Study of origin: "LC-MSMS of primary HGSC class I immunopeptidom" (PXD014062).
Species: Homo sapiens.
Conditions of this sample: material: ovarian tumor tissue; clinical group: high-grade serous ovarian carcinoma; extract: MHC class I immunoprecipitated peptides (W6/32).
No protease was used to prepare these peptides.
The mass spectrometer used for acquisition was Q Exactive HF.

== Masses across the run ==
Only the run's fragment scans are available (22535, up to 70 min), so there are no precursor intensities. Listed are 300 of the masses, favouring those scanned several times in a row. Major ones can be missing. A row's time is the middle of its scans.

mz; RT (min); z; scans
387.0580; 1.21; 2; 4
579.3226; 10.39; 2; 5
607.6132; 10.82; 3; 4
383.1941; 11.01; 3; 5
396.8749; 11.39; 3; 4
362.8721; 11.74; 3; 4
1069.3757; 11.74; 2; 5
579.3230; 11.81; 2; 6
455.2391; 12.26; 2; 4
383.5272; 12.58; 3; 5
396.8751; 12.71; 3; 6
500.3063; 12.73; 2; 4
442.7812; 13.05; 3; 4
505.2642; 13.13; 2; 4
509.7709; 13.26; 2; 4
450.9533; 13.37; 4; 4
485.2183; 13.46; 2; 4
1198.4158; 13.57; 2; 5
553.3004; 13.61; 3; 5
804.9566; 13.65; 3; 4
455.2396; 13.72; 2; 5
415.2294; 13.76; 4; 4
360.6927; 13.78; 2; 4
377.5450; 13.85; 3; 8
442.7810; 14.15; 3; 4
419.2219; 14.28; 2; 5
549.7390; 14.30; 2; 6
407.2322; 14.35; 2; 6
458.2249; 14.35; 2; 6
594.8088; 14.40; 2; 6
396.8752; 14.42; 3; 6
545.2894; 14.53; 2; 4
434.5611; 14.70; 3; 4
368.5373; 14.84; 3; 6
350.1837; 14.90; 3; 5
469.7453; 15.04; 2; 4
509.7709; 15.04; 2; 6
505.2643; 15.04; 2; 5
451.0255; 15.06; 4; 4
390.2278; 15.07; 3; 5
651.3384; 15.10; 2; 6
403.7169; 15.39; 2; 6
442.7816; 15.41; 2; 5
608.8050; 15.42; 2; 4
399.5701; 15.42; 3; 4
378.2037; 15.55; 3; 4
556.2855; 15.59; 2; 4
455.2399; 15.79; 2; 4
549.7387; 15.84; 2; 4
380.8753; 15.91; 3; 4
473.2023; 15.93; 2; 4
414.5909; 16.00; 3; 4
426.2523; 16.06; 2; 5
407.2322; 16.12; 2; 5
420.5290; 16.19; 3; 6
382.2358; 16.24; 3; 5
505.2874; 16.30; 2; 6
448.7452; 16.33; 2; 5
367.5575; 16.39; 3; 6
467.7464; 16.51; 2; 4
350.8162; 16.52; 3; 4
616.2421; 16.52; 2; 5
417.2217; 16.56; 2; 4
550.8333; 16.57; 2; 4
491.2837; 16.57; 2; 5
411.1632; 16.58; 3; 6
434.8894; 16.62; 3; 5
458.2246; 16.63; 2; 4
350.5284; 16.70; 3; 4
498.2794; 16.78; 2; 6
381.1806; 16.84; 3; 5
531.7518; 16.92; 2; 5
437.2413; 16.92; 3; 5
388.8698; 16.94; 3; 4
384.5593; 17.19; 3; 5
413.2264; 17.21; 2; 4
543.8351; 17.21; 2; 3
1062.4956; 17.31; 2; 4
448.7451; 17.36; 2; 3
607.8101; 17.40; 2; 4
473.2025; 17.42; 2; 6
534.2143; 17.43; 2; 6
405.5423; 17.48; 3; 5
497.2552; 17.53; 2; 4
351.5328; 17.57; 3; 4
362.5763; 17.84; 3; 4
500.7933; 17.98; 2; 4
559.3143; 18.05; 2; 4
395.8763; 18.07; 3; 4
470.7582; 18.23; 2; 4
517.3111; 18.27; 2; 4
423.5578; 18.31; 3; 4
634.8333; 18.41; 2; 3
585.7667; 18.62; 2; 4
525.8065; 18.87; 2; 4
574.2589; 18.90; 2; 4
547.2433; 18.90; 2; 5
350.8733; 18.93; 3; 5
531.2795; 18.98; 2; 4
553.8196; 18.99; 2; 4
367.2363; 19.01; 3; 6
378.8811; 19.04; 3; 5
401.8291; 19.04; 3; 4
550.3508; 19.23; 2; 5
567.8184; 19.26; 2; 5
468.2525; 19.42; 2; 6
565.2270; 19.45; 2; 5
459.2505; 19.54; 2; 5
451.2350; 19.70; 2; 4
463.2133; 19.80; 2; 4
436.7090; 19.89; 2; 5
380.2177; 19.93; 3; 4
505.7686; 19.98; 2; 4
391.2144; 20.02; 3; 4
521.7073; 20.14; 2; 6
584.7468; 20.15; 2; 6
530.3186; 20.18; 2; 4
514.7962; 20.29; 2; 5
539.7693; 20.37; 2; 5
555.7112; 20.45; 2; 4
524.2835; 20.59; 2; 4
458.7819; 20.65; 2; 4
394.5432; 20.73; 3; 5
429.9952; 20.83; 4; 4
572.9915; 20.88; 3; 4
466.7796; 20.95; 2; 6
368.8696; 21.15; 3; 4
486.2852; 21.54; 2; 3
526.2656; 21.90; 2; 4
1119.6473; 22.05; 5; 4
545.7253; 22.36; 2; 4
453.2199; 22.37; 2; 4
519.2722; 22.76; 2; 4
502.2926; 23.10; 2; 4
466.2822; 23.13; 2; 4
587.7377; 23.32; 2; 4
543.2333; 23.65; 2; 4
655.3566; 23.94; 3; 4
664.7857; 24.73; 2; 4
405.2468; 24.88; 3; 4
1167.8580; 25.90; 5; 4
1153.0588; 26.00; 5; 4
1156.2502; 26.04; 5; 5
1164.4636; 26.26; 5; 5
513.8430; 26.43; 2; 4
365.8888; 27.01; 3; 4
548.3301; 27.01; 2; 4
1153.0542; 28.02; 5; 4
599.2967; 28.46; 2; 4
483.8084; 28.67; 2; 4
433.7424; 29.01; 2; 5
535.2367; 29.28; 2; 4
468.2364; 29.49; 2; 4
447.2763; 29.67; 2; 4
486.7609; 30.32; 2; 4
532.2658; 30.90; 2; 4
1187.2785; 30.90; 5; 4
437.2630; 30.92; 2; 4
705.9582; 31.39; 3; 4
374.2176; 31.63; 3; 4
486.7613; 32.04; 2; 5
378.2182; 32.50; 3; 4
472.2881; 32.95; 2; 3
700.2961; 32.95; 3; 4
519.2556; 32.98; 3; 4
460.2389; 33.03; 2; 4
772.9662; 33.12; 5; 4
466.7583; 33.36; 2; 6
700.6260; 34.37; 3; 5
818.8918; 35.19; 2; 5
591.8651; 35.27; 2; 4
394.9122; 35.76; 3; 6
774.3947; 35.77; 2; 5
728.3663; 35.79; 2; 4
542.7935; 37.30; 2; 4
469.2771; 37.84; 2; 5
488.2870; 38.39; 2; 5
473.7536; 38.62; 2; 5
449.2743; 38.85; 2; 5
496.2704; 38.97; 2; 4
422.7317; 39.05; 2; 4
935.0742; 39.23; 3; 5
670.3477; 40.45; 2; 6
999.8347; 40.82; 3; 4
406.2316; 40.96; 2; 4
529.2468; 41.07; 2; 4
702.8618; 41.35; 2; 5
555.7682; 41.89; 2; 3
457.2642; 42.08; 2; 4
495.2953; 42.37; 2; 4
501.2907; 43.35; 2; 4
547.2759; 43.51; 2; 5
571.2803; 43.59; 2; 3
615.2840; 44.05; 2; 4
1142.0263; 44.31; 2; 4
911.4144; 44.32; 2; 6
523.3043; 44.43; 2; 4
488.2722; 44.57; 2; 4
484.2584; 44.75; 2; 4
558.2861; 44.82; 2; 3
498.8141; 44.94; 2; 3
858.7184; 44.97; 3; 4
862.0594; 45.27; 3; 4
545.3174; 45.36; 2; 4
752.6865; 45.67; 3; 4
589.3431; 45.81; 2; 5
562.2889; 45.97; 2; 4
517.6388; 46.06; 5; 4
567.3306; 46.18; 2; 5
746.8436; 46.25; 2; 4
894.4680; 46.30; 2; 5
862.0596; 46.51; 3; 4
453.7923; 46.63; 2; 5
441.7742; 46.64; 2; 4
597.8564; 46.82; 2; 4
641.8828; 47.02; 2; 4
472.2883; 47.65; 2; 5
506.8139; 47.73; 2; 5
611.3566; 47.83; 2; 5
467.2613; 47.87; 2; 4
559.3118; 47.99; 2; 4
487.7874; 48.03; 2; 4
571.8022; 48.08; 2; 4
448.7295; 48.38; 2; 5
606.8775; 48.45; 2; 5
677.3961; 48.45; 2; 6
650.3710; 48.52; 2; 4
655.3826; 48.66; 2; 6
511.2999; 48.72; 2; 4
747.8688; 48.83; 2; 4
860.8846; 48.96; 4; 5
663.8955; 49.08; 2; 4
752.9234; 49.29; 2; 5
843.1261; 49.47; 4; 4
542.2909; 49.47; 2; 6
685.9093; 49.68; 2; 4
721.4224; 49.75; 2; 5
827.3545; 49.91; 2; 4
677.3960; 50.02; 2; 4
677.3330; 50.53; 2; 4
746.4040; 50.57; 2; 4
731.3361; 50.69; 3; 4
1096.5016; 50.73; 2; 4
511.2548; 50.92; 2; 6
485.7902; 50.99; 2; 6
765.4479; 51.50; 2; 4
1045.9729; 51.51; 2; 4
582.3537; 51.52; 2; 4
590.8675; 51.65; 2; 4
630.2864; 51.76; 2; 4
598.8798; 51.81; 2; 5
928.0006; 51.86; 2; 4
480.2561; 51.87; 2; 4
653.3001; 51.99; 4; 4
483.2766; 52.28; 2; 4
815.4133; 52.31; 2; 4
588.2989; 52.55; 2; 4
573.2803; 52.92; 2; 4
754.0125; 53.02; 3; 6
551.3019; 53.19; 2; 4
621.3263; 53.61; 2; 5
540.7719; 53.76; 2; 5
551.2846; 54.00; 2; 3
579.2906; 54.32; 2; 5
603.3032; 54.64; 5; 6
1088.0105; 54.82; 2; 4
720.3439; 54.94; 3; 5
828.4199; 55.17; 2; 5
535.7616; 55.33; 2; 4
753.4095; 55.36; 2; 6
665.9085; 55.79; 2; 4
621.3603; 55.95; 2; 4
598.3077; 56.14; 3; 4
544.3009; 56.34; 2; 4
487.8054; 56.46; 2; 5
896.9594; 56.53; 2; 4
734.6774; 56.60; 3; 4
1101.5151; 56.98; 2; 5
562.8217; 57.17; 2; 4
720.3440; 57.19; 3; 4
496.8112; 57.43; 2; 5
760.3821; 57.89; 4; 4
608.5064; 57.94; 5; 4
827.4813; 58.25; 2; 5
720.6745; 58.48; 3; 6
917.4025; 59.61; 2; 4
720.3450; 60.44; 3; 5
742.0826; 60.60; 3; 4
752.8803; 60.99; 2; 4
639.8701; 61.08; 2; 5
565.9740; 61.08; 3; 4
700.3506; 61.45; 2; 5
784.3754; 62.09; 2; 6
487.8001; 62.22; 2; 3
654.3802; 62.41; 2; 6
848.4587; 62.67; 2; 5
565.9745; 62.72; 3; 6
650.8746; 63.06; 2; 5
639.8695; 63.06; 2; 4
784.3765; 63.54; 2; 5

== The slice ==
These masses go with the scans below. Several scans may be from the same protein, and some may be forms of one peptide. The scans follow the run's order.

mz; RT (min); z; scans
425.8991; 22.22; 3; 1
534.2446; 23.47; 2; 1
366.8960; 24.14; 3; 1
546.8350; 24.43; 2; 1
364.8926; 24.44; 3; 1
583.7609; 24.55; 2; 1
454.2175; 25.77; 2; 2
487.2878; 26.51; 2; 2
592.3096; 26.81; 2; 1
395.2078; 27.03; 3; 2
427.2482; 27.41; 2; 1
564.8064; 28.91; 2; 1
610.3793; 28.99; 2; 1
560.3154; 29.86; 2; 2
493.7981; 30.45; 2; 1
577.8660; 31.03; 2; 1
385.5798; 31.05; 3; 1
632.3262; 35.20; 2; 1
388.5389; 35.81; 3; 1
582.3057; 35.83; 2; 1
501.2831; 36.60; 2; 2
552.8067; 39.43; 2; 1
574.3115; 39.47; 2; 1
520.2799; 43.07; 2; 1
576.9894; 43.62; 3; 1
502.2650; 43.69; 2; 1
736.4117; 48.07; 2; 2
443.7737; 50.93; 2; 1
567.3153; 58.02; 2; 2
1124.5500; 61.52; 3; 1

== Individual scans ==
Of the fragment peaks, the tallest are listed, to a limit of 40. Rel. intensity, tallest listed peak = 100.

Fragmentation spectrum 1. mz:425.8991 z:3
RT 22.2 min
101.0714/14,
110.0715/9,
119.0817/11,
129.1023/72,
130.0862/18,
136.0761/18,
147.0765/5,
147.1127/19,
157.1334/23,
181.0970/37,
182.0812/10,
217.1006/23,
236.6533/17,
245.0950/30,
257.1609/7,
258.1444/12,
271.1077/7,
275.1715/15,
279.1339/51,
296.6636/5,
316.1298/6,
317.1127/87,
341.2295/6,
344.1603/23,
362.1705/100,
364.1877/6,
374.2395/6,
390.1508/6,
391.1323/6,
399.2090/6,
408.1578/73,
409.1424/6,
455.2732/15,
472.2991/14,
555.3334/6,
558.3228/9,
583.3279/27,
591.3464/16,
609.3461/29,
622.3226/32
Candidate: ALRNQATM[+15.9949]VQK (very high)
Source protein: Diacylglycerol kinase zeta (DGKZ, Q13574)
Interpreted peaks: 147.1127 y1; 275.1715 y2; 374.2395 y3; 622.3226 y5; 341.2295 b3; 455.2732 b4; 583.3279 b5; 129.1023 y1-H2O; 130.0862 y1-NH3; 257.1609 y2-H2O; 258.1444 y2-NH3; 558.3228 y5-CH4SO; 157.1334 a2; 555.3334 a5; 101.0714 Imm-Q

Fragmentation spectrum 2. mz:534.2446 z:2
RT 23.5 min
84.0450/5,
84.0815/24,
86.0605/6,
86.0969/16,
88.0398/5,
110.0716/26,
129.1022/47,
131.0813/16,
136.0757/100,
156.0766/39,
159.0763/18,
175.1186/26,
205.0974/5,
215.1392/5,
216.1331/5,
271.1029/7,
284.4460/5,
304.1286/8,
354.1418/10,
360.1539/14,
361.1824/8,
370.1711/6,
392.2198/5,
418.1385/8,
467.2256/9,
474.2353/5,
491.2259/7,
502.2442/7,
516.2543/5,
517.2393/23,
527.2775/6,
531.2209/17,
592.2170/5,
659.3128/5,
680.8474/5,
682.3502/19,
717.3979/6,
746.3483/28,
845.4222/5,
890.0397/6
Candidate: GTYSKIM[+15.9949]DH (very high)
Source protein: Rho-associated protein kinase 2 (ROCK2, O75116)
Interpreted peaks: 156.0766 y1; 271.1029 y2; 418.1385 y3; 531.2209 y4; 659.3128 y5; 746.3483 y6; 159.0763 b2; 354.1418 y3-CH4SO; 467.2256 y4-CH4SO; 682.3502 y6-CH4SO; 304.1286 b3-H2O; 131.0813 a2; 502.2442 parent-CH4SO++; 216.1331 int(SK); 84.0815 Imm-K-NH3; 86.0969 Imm-L/I; 88.0398 Imm-D; 110.0716 Imm-H; 136.0757 Imm-Y

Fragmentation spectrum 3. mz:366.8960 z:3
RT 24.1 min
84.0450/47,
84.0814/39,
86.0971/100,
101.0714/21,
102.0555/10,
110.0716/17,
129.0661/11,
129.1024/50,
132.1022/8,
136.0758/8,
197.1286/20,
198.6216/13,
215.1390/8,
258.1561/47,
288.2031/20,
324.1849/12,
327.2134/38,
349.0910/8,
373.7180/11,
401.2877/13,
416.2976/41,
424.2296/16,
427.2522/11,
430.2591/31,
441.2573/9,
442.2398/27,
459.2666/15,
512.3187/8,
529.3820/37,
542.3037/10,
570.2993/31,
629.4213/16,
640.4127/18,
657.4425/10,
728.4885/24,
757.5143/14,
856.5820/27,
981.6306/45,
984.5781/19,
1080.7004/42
Candidate: RTPSQIIRK (very high)
Source protein: OTU domain-containing protein 4 (OTUD4, Q01804)
Interpreted peaks: 416.2976 y3; 529.3820 y4; 657.4425 y5; 258.1561 b2; 442.2398 b4; 570.2993 b5; 129.1024 y1-H2O; 640.4127 y5-NH3; 424.2296 b4-H2O; 327.2134 a3; 542.3037 a5; 84.0450 Imm-Q-NH3; 84.0814 Imm-K-NH3; 86.0971 Imm-L/I; 101.0714 Imm-Q

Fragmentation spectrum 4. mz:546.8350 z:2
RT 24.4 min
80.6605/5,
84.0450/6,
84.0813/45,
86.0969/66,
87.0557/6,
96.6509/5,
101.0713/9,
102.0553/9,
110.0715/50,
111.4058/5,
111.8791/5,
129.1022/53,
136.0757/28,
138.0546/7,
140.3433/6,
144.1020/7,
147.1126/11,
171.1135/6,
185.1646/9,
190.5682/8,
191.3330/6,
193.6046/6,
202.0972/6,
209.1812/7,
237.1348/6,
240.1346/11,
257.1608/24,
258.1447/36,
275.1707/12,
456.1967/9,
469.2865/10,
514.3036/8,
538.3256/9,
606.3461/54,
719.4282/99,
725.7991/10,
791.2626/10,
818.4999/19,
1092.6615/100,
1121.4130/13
Candidate: RLAQHLVQK (very high)
Source protein: NBPF family member NBPF26 (NBPF26, B4DH59) (or a close relative)
Interpreted peaks: 147.1126 y1; 275.1707 y2; 469.2865 b4; 606.3461 b5; 719.4282 b6; 818.4999 b7; 129.1022 y1-H2O; 257.1608 y2-H2O; 258.1447 y2-NH3; 538.3256 parent-NH3++; 1092.6615 parent; 84.0450 Imm-Q-NH3; 84.0813 Imm-K-NH3; 86.0969 Imm-L/I; 101.0713 Imm-Q; 110.0715 Imm-H

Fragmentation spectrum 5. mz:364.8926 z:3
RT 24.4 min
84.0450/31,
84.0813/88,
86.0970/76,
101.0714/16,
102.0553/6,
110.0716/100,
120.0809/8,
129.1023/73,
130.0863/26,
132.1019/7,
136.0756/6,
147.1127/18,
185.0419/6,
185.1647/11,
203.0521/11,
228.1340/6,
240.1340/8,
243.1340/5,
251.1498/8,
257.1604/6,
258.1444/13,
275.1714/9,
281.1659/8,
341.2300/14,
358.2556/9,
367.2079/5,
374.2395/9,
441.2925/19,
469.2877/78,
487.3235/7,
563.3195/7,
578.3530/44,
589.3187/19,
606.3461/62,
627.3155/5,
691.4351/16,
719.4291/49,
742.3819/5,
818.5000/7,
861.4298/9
The same neutral mass as scan 4, in a different charge state and at about the same time. Shared peaks include that scan's b4, b5, b6, b7, y1 and y2.
Candidate: RLAQHLVQK (very high)
Source protein: NBPF family member NBPF26 (NBPF26, B4DH59) (or a close relative)
Interpreted peaks: 147.1127 y1; 275.1714 y2; 374.2395 y3; 487.3235 y4; 341.2300 b3; 469.2877 b4; 606.3461 b5; 719.4291 b6; 818.5000 b7; 129.1023 y1-H2O; 130.0863 y1-NH3; 257.1604 y2-H2O; 258.1444 y2-NH3; 589.3187 b5-NH3; 441.2925 a4; 578.3530 a5; 691.4351 a6; 228.1340 int(VQ); 251.1498 int(HL); 84.0450 Imm-Q-NH3; 84.0813 Imm-K-NH3; 86.0970 Imm-L/I; 101.0714 Imm-Q; 110.0716 Imm-H

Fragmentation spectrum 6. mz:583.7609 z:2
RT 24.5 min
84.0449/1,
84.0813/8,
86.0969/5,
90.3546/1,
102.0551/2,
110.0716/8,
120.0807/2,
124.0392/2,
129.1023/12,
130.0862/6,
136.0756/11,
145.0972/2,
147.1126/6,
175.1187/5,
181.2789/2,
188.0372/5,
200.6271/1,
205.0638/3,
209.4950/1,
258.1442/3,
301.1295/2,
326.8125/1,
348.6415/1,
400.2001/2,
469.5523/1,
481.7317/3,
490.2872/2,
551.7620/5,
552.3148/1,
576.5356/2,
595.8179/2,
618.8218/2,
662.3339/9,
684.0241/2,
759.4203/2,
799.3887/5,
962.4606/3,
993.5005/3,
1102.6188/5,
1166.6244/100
Candidate: GM[+15.9949]YHGDLTEK (very high)
Source protein: TBC1 domain family member 9B (TBC1D9B, Q66K14)
Interpreted peaks: 147.1126 y1; 490.2872 y4; 662.3339 y6; 799.3887 y7; 400.2001 y7++; 962.4606 y8; 481.7317 y8++; 205.0638 b2; 129.1023 y1-H2O; 130.0862 y1-NH3; 258.1442 y2-H2O; 551.7620 parent-CH4SO++; 84.0449 Imm-E-H2O; 84.0813 Imm-K-NH3; 86.0969 Imm-L/I; 102.0551 Imm-E; 110.0716 Imm-H; 136.0756 Imm-Y

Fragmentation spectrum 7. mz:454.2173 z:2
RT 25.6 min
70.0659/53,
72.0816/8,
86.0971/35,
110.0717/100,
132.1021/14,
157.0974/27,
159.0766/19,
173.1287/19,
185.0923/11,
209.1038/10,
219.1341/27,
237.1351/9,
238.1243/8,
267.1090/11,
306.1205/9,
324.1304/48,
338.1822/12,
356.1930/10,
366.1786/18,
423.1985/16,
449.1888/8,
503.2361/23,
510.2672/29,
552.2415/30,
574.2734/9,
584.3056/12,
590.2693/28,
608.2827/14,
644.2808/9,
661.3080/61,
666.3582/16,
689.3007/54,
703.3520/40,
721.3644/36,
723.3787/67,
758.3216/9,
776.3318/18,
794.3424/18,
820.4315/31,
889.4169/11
Candidate: DAHVEHSI (very high)
Source protein: Triggering receptor expressed on myeloid cells 2 (TREM2, Q9NZC2)
Interpreted peaks: 132.1021 y1; 219.1341 y2; 356.1930 y3; 584.3056 y5; 721.3644 y6; 324.1304 b3; 423.1985 b4; 552.2415 b5; 689.3007 b6; 776.3318 b7; 338.1822 y3-H2O; 703.3520 y6-H2O; 306.1205 b3-H2O; 758.3216 b7-H2O; 159.0766 a2; 661.3080 a6; 209.1038 int(AH); 237.1351 int(HV); 267.1090 int(EH); 366.1786 int(HVE); 503.2361 int(HVEH); 72.0816 Imm-V; 86.0971 Imm-L/I; 110.0717 Imm-H

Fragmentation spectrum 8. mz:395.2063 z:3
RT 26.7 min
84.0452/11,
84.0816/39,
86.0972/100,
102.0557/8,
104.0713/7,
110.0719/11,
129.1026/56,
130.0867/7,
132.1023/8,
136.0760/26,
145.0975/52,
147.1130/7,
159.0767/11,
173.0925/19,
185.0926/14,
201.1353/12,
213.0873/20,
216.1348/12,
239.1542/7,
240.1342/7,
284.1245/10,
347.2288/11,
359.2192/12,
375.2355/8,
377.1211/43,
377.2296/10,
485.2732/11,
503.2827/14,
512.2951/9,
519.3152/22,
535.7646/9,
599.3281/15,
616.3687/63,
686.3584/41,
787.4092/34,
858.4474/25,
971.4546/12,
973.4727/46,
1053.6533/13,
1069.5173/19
Candidate: LPDATSSHRTV (very high)
Source protein: Host cell factor 1 (HCFC1, P51610)
Interpreted peaks: 375.2355 y3; 512.2951 y4; 599.3281 y5; 686.3584 y6; 787.4092 y7; 858.4474 y8; 973.4727 y9; 535.7646 y10++; 284.1245 int(PDA); 86.0972 Imm-L/I; 110.0719 Imm-H

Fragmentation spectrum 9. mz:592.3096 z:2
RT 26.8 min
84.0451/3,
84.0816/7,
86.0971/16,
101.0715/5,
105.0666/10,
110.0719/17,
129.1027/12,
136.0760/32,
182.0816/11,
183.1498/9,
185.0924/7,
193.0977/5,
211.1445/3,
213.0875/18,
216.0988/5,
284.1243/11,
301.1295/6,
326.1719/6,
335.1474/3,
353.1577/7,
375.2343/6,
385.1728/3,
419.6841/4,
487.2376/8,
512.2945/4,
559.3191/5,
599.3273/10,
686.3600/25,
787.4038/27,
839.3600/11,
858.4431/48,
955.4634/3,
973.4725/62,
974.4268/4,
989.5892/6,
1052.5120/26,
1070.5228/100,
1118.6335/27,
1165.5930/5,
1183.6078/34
Same neutral mass as scan 8, in a different charge state and at about the same time. The peaks in common include scan 8's y3, y4, y5, y6, y7, y8 and y9.
Candidate: LPDATSSHRTV (very high)
Source protein: Host cell factor 1 (HCFC1, P51610)
Interpreted peaks: 375.2343 y3; 512.2945 y4; 599.3273 y5; 686.3600 y6; 787.4038 y7; 858.4431 y8; 973.4725 y9; 487.2376 y9++; 1070.5228 y10; 211.1445 b2; 326.1719 b3; 955.4634 y9-H2O; 1052.5120 y10-H2O; 183.1498 a2; 1183.6078 parent; 185.0924 int(PD-CO); 213.0875 int(PD); 284.1243 int(PDA); 385.1728 int(PDAT); 86.0971 Imm-L/I; 110.0719 Imm-H

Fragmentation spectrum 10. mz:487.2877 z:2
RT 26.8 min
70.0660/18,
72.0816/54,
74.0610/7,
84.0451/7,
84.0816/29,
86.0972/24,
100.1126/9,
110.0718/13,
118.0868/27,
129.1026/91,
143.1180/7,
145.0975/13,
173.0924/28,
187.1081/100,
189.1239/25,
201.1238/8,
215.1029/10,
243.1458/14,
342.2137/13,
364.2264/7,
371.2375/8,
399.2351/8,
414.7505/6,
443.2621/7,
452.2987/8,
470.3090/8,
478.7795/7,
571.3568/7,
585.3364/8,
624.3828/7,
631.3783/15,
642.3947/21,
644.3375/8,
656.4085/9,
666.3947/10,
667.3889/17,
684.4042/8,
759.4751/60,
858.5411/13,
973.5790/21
Candidate: DVKNKVTAV (very high)
Source protein: Cotranscriptional regulator ARB2A (ARB2A, Q8WUF8)
Interpreted peaks: 118.0868 y1; 189.1239 y2; 631.3783 y6; 759.4751 y7; 858.5411 y8; 215.1029 b2; 585.3364 b5; 684.4042 b6; 371.2375 y7-H2O++; 666.3947 b6-H2O; 187.1081 a2; 656.4085 a6; 478.7795 parent-NH3++; 145.0975 int(TA-CO); 173.0924 int(TA); 201.1238 int(VT); 243.1458 int(KN); 342.2137 int(VKN); 443.2621 int(NKVT); 470.3090 int(VKNK); 72.0816 Imm-V; 74.0610 Imm-T; 84.0816 Imm-K-NH3

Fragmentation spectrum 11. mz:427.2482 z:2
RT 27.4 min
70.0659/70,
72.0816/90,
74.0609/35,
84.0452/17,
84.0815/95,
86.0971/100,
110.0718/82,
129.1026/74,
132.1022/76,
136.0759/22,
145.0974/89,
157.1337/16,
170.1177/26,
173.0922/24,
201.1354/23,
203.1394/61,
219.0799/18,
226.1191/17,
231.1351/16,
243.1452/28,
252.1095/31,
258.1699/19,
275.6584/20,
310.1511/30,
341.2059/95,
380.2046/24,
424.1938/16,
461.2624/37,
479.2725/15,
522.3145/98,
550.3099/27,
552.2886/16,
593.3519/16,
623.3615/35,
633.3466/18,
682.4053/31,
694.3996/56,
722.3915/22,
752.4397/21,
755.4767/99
Candidate: TAHNKVAL (very high)
Source protein: E3 ubiquitin/ISG15 ligase TRIM25 (TRIM25, Q14258)
Interpreted peaks: 132.1022 y1; 203.1394 y2; 341.2059 y6++; 752.4397 y7; 173.0922 b2; 310.1511 b3; 424.1938 b4; 552.2886 b5; 722.3915 b7; 633.3466 b6-H2O; 74.0609 a1; 145.0974 a2; 694.3996 a7; 243.1452 int(NK); 252.1095 int(HN); 380.2046 int(HNK); 479.2725 int(HNKV); 72.0816 Imm-V; 84.0815 Imm-K-NH3; 86.0971 Imm-L/I; 110.0718 Imm-H

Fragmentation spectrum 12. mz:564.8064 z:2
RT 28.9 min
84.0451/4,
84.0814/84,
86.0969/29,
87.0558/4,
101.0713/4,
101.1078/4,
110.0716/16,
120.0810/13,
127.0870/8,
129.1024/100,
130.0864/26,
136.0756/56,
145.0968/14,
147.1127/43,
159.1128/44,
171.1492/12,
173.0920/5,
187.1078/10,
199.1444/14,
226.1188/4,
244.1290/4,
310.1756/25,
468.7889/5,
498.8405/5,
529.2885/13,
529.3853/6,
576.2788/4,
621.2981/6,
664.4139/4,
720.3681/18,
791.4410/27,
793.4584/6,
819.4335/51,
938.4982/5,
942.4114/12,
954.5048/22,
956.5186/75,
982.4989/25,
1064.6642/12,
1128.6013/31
Candidate: ATYERVVYK (very high)
Source protein: Ribonuclease P protein subunit p14 (RPP14, O95059)
Interpreted peaks: 147.1127 y1; 310.1756 y2; 664.4139 y5; 793.4584 y6; 956.5186 y7; 529.2885 y8++; 173.0920 b2; 621.2981 b5; 720.3681 b6; 819.4335 b7; 982.4989 b8; 129.1024 y1-H2O; 130.0864 y1-NH3; 145.0968 a2; 791.4410 a7; 954.5048 a8; 1128.6013 parent; 171.1492 int(VV-CO); 199.1444 int(VV); 84.0451 Imm-E-H2O; 84.0814 Imm-K-NH3; 101.1078 Imm-K; 136.0756 Imm-Y

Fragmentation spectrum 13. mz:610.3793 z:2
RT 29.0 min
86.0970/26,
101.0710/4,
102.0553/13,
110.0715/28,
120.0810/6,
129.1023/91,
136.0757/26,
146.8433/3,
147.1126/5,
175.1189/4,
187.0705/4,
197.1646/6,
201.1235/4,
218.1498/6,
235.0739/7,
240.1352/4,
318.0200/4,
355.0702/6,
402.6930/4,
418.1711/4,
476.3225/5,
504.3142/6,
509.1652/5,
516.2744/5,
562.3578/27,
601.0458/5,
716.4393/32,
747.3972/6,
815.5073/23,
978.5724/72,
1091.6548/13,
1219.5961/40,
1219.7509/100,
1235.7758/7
Candidate: KLYVGSRVVAK (very high)
Source protein: Histone-lysine N-methyltransferase SETDB1 (SETDB1, Q15047)
Interpreted peaks: 147.1126 y1; 218.1498 y2; 716.4393 y7; 815.5073 y8; 978.5724 y9; 1091.6548 y10; 504.3142 b4; 129.1023 y1-H2O; 201.1235 y2-NH3; 476.3225 a4; 1219.7509 parent; 86.0970 Imm-L/I; 136.0757 Imm-Y

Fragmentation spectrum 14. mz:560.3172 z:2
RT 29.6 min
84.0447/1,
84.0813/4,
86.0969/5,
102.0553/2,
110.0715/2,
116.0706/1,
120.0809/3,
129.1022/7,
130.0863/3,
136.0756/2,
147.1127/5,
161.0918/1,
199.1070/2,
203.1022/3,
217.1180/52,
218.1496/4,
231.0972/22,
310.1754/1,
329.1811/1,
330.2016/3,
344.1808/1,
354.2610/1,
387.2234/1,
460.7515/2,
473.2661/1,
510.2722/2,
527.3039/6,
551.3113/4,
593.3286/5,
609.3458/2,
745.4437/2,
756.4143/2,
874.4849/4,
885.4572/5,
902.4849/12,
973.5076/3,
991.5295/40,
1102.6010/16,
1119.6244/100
Candidate: RVRDVFEAK (very high)
Source protein: Inosine-5'-monophosphate dehydrogenase 2 (IMPDH2, P12268)
Interpreted peaks: 147.1127 y1; 218.1496 y2; 593.3286 y5; 527.3039 b4; 387.2234 b6++; 902.4849 b7; 129.1022 y1-H2O; 130.0863 y1-NH3; 329.1811 y3-H2O; 510.2722 b4-NH3; 609.3458 b5-NH3; 756.4143 b6-NH3; 885.4572 b7-NH3; 874.4849 a7; 551.3113 parent-H2O++; 1119.6244 parent; 84.0447 Imm-E-H2O; 84.0813 Imm-K-NH3; 102.0553 Imm-E; 120.0809 Imm-F

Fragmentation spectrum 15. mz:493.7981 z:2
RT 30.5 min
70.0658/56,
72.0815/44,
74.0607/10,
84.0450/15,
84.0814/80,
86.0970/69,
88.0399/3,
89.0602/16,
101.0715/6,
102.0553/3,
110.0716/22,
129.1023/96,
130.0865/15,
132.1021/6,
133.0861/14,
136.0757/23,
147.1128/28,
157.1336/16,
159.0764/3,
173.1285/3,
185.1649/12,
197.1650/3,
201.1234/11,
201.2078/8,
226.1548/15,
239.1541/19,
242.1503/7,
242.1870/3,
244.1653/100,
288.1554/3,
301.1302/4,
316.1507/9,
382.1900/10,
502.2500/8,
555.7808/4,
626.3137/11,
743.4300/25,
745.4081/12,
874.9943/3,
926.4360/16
Candidate: KLSVTVDPK (high)
Source protein: Vigilin (HDLBP, Q00341)
Interpreted peaks: 147.1128 y1; 244.1653 y2; 745.4081 y7; 242.1870 b2; 743.4300 b7; 129.1023 y1-H2O; 130.0865 y1-NH3; 226.1548 y2-H2O; 173.1285 int(LS-CO); 201.1234 int(LS); 288.1554 int(SVT); 316.1507 int(TVD); 70.0658 Imm-P; 72.0815 Imm-V; 74.0607 Imm-T; 84.0814 Imm-K-NH3; 86.0970 Imm-L/I; 88.0399 Imm-D

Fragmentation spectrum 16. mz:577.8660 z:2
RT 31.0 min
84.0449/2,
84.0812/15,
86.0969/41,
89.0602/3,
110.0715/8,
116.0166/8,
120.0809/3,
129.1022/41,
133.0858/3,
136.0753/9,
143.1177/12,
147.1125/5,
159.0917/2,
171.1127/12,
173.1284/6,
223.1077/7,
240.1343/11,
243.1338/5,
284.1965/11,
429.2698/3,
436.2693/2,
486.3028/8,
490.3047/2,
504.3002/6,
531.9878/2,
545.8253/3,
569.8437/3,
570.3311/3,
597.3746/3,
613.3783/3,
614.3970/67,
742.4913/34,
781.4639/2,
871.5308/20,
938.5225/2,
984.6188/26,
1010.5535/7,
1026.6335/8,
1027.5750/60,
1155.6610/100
Candidate: GLLEKPLRTK (very high)
Source protein: EvC complex member EVC (EVC, P57679)
Interpreted peaks: 147.1125 y1; 614.3970 y5; 742.4913 y6; 871.5308 y7; 436.2693 y7++; 984.6188 y8; 171.1127 b2; 284.1965 b3; 129.1022 y1-H2O; 597.3746 y5-NH3; 143.1177 a2; 243.1338 int(LE); 84.0449 Imm-E-H2O; 84.0812 Imm-K-NH3; 86.0969 Imm-L/I

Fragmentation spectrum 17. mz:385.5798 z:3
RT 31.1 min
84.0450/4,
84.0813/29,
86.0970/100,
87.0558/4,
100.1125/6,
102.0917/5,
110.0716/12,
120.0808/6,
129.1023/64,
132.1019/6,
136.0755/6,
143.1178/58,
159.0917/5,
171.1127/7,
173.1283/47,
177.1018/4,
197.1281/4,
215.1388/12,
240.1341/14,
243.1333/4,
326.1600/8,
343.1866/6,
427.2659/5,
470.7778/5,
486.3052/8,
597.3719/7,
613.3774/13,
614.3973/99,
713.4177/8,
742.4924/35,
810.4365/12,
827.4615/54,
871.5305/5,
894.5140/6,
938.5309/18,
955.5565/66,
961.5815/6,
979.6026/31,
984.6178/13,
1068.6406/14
Same neutral mass as scan 16, at another charge and at about the same time. Shared peaks include that scan's b2, y5, y6, y7 and y8.
Candidate: GLLEKPLRTK (high)
Source protein: EvC complex member EVC (EVC, P57679)
Interpreted peaks: 614.3973 y5; 742.4924 y6; 871.5305 y7; 984.6178 y8; 171.1127 b2; 129.1023 y1-H2O; 597.3719 y5-NH3; 427.2659 y7-H2O++; 143.1178 a2; 215.1388 int(LE-CO); 243.1333 int(LE); 84.0450 Imm-E-H2O; 84.0813 Imm-K-NH3; 86.0970 Imm-L/I

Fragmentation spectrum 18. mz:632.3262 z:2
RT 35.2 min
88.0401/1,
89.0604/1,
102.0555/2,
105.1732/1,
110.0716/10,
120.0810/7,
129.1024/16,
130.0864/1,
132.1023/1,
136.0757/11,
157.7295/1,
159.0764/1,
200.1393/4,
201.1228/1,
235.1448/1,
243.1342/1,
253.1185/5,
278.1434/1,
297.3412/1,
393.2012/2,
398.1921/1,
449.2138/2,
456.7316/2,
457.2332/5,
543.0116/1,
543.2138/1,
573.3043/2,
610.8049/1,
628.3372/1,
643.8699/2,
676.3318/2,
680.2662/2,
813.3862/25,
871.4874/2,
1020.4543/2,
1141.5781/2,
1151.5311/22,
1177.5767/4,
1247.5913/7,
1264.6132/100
Candidate: unassigned

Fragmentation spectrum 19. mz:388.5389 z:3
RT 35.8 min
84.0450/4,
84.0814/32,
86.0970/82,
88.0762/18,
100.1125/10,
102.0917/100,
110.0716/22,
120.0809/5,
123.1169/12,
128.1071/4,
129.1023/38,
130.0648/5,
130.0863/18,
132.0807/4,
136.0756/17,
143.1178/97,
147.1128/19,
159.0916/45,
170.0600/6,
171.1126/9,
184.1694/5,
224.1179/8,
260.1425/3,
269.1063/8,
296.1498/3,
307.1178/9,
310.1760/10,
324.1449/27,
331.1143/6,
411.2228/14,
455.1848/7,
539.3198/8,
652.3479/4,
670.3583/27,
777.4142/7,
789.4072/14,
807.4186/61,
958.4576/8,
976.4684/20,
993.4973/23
Candidate: GLWHMKTYK (very high)
Source protein: Malignant T-cell-amplified sequence 1 (MCTS1, Q9ULC4) (or a close relative)
Interpreted peaks: 147.1128 y1; 310.1760 y2; 411.2228 y3; 539.3198 y4; 670.3583 y5; 807.4186 y6; 993.4973 y7; 171.1126 b2; 129.1023 y1-H2O; 130.0863 y1-NH3; 652.3479 y5-H2O; 789.4072 y6-H2O; 976.4684 y7-NH3; 143.1178 a2; 260.1425 int(MK); 269.1063 int(HM); 296.1498 int(WH-CO); 324.1449 int(WH); 455.1848 int(WHM); 84.0814 Imm-K-NH3; 86.0970 Imm-L/I; 110.0716 Imm-H; 136.0756 Imm-Y; 159.0916 Imm-W

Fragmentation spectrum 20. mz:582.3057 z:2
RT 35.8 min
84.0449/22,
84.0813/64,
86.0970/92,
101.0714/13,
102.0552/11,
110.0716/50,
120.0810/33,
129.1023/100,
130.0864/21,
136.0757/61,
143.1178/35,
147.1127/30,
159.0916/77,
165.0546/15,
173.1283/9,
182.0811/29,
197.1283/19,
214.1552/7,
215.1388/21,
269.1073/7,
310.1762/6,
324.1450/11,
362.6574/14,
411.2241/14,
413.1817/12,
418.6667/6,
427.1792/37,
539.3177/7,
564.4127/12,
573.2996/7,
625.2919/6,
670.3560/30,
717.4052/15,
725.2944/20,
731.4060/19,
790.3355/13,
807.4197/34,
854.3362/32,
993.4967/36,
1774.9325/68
Same neutral mass as scan 19, at another charge and at about the same time. The peaks in common include that scan's y1, y2, y3, y4, y5, y6 and y7.
Candidate: GLWHMKTYK (very high)
Source protein: Malignant T-cell-amplified sequence 1 (MCTS1, Q9ULC4) (or a close relative)
Interpreted peaks: 147.1127 y1; 310.1762 y2; 411.2241 y3; 539.3177 y4; 670.3560 y5; 807.4197 y6; 993.4967 y7; 625.2919 b5; 129.1023 y1-H2O; 130.0864 y1-NH3; 143.1178 a2; 573.2996 parent-H2O++; 269.1073 int(HM); 324.1450 int(WH); 84.0813 Imm-K-NH3; 86.0970 Imm-L/I; 110.0716 Imm-H; 136.0757 Imm-Y; 159.0916 Imm-W

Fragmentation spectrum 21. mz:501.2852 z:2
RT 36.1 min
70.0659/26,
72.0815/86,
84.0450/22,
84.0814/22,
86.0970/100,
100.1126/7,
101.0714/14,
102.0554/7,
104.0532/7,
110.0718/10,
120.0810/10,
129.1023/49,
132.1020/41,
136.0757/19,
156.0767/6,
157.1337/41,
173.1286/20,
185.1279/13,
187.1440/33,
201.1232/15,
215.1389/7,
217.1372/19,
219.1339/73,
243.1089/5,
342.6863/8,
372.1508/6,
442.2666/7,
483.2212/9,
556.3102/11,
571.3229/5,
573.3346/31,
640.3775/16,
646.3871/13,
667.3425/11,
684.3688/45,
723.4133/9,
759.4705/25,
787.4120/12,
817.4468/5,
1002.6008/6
Candidate: ALKENQVSL (very high)
Source protein: Immunoglobulin superfamily member 6 (IGSF6, O95976)
Interpreted peaks: 132.1020 y1; 219.1339 y2; 817.4468 y7; 185.1279 b2; 442.2666 b4; 556.3102 b5; 684.3688 b6; 342.6863 b6++; 201.1232 y2-H2O; 667.3425 b6-NH3; 157.1337 a2; 243.1089 int(NQ); 372.1508 int(ENQ); 72.0815 Imm-V; 84.0450 Imm-E-H2O; 84.0814 Imm-K-NH3; 86.0970 Imm-L/I; 101.0714 Imm-Q; 102.0554 Imm-E

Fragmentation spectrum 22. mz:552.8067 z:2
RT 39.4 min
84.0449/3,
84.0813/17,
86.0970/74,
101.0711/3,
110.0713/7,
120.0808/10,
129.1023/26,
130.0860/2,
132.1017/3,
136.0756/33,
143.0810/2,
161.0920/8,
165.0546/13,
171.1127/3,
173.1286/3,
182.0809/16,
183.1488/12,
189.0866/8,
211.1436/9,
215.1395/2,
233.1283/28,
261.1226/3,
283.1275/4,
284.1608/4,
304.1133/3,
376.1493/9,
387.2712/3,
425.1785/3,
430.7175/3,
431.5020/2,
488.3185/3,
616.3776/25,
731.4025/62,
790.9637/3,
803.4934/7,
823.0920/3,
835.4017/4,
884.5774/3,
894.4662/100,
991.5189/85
Candidate: LPYDQTRVI (very high)
Source protein: Tyrosine-protein phosphatase non-receptor type 18 (PTPN18, Q99952)
Interpreted peaks: 132.1017 y1; 387.2712 y3; 488.3185 y4; 616.3776 y5; 731.4025 y6; 894.4662 y7; 991.5189 y8; 211.1436 b2; 183.1488 a2; 233.1283 int(PY-CO); 261.1226 int(PY); 376.1493 int(PYD); 84.0449 Imm-Q-NH3; 86.0970 Imm-L/I; 101.0711 Imm-Q; 136.0756 Imm-Y

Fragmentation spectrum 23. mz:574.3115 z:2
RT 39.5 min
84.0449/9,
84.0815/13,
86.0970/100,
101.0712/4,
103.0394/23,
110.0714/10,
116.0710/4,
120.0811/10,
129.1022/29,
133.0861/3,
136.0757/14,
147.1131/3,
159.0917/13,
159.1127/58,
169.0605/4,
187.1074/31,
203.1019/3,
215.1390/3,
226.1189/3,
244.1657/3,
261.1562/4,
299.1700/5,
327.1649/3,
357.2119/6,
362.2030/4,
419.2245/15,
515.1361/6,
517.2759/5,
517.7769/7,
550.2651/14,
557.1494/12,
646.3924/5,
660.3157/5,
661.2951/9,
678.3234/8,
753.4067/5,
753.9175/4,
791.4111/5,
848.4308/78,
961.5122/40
Candidate: SVIGLQMGTNK (very high)
Source protein: Calponin-3 (CNN3, Q15417)
Interpreted peaks: 147.1131 y1; 261.1562 y2; 362.2030 y3; 419.2245 y4; 550.2651 y5; 678.3234 y6; 791.4111 y7; 848.4308 y8; 961.5122 y9; 187.1074 b2; 357.2119 b4; 129.1022 y1-H2O; 660.3157 y6-H2O; 661.2951 y6-NH3; 159.1127 a2; 299.1700 int(GLQ); 84.0449 Imm-Q-NH3; 84.0815 Imm-K-NH3; 86.0970 Imm-L/I; 101.0712 Imm-Q

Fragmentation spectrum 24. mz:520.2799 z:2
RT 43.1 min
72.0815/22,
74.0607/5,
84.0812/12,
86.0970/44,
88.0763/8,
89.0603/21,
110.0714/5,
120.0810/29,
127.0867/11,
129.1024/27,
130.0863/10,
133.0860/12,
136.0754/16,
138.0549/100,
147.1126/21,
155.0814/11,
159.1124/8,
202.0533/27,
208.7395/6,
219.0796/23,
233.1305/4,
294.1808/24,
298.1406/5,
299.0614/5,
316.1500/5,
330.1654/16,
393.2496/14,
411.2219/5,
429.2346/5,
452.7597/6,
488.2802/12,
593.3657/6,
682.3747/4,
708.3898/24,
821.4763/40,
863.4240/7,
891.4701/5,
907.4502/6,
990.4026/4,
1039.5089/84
Candidate: AM[+15.9949]LDTVVFK (very high)
Source protein: 26S proteasome non-ATPase regulatory subunit 14 (PSMD14, O00487)
Interpreted peaks: 147.1126 y1; 294.1808 y2; 393.2496 y3; 593.3657 y5; 708.3898 y6; 821.4763 y7; 219.0796 b2; 129.1024 y1-H2O; 130.0863 y1-NH3; 155.0814 b2-CH4SO; 682.3747 b7-CH4SO; 488.2802 parent-CH4SO++; 298.1406 int(DTV-H2O); 316.1500 int(DTV); 330.1654 int(LDT); 429.2346 int(LDTV); 72.0815 Imm-V; 74.0607 Imm-T; 84.0812 Imm-K-NH3; 86.0970 Imm-L/I; 120.0810 Imm-F

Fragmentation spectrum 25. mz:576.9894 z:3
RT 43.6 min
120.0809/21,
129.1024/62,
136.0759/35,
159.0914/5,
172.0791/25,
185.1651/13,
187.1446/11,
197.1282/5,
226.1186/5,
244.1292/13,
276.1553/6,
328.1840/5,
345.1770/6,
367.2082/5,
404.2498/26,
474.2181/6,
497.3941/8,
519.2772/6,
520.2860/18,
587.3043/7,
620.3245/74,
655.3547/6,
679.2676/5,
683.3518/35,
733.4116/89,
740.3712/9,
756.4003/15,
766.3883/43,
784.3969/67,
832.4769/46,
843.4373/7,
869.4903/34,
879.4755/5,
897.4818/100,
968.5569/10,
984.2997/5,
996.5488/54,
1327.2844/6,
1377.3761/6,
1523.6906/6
Candidate: SRYLYTLVITDKEK (very high)
Source protein: Large ribosomal subunit protein eL38 (RPL38, P63173)
Interpreted peaks: 276.1553 y2; 404.2498 y3; 519.2772 y4; 620.3245 y5; 733.4116 y6; 367.2082 y6++; 832.4769 y7; 520.2860 b4; 683.3518 b5; 784.3969 b6; 897.4818 b7; 996.5488 b8; 129.1024 y1-H2O; 766.3883 b6-H2O; 879.4755 b7-H2O; 655.3547 a5; 756.4003 a6; 869.4903 a7; 968.5569 a8; 244.1292 int(DK); 345.1770 int(TDK); 474.2181 int(TDKE); 136.0759 Imm-Y

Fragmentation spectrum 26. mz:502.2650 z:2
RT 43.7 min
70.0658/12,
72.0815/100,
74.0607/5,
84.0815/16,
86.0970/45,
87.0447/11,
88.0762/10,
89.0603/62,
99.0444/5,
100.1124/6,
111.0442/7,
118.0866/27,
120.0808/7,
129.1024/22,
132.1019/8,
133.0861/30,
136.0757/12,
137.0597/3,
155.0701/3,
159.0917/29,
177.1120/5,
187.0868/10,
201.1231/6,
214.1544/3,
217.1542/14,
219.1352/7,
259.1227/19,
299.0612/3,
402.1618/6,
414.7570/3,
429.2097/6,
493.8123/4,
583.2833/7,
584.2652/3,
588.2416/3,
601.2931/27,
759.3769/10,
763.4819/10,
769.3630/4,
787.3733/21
Candidate: KANDTAWVV (very high)
Source protein: Arrestin domain-containing protein 1 (ARRDC1, Q8N5I2)
Interpreted peaks: 118.0866 y1; 217.1542 y2; 429.2097 b4; 601.2931 b6; 787.3733 b7; 583.2833 b6-H2O; 584.2652 b6-NH3; 769.3630 b7-H2O; 759.3769 a7; 402.1618 int(ANDT); 72.0815 Imm-V; 74.0607 Imm-T; 84.0815 Imm-K-NH3; 159.0917 Imm-W

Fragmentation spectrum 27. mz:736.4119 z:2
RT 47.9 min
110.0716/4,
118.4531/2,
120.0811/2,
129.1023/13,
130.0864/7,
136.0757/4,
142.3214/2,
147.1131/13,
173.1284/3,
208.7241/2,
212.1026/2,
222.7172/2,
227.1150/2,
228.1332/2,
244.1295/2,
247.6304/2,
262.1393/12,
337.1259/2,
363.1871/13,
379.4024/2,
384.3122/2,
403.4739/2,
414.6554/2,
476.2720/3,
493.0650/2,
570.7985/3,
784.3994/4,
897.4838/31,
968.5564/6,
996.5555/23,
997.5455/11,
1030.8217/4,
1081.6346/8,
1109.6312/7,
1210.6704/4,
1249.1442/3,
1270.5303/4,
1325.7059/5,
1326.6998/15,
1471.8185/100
Compared with scan 25, this peptide measures about 257.14 Da lighter. Shared peaks include that scan's b6, b7 and b8. Moved by the same mass: that scan's y3 to 147.1131 (y1 here), y4 to 262.1393 (y2 here), y5 to 363.1871 (y3 here), y6 to 476.2720 (y4 here).
Candidate: SRYLYTLVITDK (very high)
Source protein: Large ribosomal subunit protein eL38 (RPL38, P63173)
Interpreted peaks: 147.1131 y1; 262.1393 y2; 363.1871 y3; 476.2720 y4; 784.3994 b6; 897.4838 b7; 996.5555 b8; 1109.6312 b9; 1210.6704 b10; 1325.7059 b11; 129.1023 y1-H2O; 130.0864 y1-NH3; 244.1295 y2-H2O; 227.1150 b2-NH3; 968.5564 a8; 1081.6346 a9; 1471.8185 parent; 136.0757 Imm-Y

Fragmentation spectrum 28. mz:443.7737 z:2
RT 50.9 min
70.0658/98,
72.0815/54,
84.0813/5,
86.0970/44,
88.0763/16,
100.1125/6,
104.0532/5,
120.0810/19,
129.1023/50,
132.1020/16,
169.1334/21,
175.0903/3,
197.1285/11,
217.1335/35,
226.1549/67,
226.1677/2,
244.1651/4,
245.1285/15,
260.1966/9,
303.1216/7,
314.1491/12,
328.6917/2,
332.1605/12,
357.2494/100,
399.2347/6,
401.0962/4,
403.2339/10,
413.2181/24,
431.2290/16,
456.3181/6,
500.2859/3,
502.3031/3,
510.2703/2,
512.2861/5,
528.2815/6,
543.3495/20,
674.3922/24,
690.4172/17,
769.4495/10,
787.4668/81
Candidate: VPFSVPKI (very high)
Source protein: Interferon-induced 35 kDa protein (IFI35, P80217)
Interpreted peaks: 132.1020 y1; 260.1966 y2; 357.2494 y3; 456.3181 y4; 543.3495 y5; 690.4172 y6; 787.4668 y7; 197.1285 b2; 431.2290 b4; 413.2181 b4-H2O; 512.2861 b5-H2O; 169.1334 a2; 403.2339 a4; 217.1335 int(PF-CO); 226.1549 int(PK); 245.1285 int(PF); 314.1491 int(PFS-H2O); 332.1605 int(PFS); 528.2815 int(PFSVP); 70.0658 Imm-P; 72.0815 Imm-V; 84.0813 Imm-K-NH3; 86.0970 Imm-L/I; 120.0810 Imm-F

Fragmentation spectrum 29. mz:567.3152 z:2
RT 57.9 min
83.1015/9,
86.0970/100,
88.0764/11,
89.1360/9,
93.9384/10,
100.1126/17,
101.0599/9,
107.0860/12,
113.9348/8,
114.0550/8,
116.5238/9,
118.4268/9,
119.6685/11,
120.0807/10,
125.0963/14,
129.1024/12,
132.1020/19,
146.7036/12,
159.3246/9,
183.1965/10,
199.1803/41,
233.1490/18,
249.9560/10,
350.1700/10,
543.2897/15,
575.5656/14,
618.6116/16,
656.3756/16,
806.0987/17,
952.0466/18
Candidate: KVYSLFYTI (moderate)
Source protein: Olfactory receptor 5AC2 (OR5AC2, Q9NZP5), if the peptide is right
Interpreted peaks: 132.1020 y1; 233.1490 y2; 543.2897 y4; 656.3756 y5; 350.1700 int(VYS); 86.0970 Imm-L/I; 120.0807 Imm-F

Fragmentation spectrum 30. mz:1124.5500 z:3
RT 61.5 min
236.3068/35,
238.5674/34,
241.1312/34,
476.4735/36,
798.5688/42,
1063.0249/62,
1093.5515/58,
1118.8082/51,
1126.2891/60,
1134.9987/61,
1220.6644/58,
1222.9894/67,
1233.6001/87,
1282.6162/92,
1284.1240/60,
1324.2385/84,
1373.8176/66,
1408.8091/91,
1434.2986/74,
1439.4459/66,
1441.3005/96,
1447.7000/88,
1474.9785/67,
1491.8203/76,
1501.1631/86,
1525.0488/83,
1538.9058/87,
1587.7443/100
Candidate: no confident match

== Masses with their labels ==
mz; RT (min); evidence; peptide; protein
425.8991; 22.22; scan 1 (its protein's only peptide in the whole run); ALRNQATM[+15.9949]VQK; DGKZ (rests on one peptide)
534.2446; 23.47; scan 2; GTYSKIM[+15.9949]DH; ROCK2
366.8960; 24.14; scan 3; RTPSQIIRK; OTUD4
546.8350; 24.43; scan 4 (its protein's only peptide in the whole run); RLAQHLVQK; NBPF26 (or a close relative) (rests on one peptide)
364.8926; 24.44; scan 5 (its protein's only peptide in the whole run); RLAQHLVQK; NBPF26 (or a close relative) (rests on one peptide)
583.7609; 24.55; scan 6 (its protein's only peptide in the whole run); GM[+15.9949]YHGDLTEK; TBC1D9B (rests on one peptide)
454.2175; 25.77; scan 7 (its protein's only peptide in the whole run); DAHVEHSI; TREM2 (rests on one peptide)
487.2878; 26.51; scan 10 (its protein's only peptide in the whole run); DVKNKVTAV; ARB2A (rests on one peptide)
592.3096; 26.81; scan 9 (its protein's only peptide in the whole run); LPDATSSHRTV; HCFC1 (rests on one peptide)
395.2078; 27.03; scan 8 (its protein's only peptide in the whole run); LPDATSSHRTV; HCFC1 (rests on one peptide)
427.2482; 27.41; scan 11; TAHNKVAL; TRIM25
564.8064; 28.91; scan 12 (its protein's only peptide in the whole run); ATYERVVYK; RPP14 (rests on one peptide)
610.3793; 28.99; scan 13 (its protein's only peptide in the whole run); KLYVGSRVVAK; SETDB1 (rests on one peptide)
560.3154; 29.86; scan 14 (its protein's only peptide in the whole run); RVRDVFEAK; IMPDH2 (rests on one peptide)
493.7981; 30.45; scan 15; KLSVTVDPK; HDLBP
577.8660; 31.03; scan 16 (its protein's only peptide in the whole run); GLLEKPLRTK; EVC (rests on one peptide)
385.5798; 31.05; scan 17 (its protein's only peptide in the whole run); GLLEKPLRTK; EVC (rests on one peptide)
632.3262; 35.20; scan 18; no label; -
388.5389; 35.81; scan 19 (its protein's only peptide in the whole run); GLWHMKTYK; MCTS1 (or a close relative) (rests on one peptide)
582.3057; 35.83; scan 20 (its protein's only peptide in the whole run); GLWHMKTYK; MCTS1 (or a close relative) (rests on one peptide)
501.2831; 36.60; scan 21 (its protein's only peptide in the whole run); ALKENQVSL; IGSF6 (rests on one peptide)
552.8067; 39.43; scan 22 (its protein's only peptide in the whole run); LPYDQTRVI; PTPN18 (rests on one peptide)
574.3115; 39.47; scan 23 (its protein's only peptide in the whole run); SVIGLQMGTNK; CNN3 (rests on one peptide)
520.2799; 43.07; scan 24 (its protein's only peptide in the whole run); AM[+15.9949]LDTVVFK; PSMD14 (rests on one peptide)
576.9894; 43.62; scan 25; SRYLYTLVITDKEK; RPL38
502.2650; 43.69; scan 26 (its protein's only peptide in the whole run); KANDTAWVV; ARRDC1 (rests on one peptide)
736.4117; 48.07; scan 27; SRYLYTLVITDK; RPL38
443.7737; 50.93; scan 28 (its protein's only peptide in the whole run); VPFSVPKI; IFI35 (rests on one peptide)
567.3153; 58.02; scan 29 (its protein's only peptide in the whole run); KVYSLFYTI (uncertain); OR5AC2, if the peptide is right (rests on one peptide)
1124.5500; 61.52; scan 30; no label; -

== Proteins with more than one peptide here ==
- Scans 25 and 27: 2 peptides of Large ribosomal subunit protein eL38 (RPL38, P63173). These scans cover residues 39-52 of its 70 residues.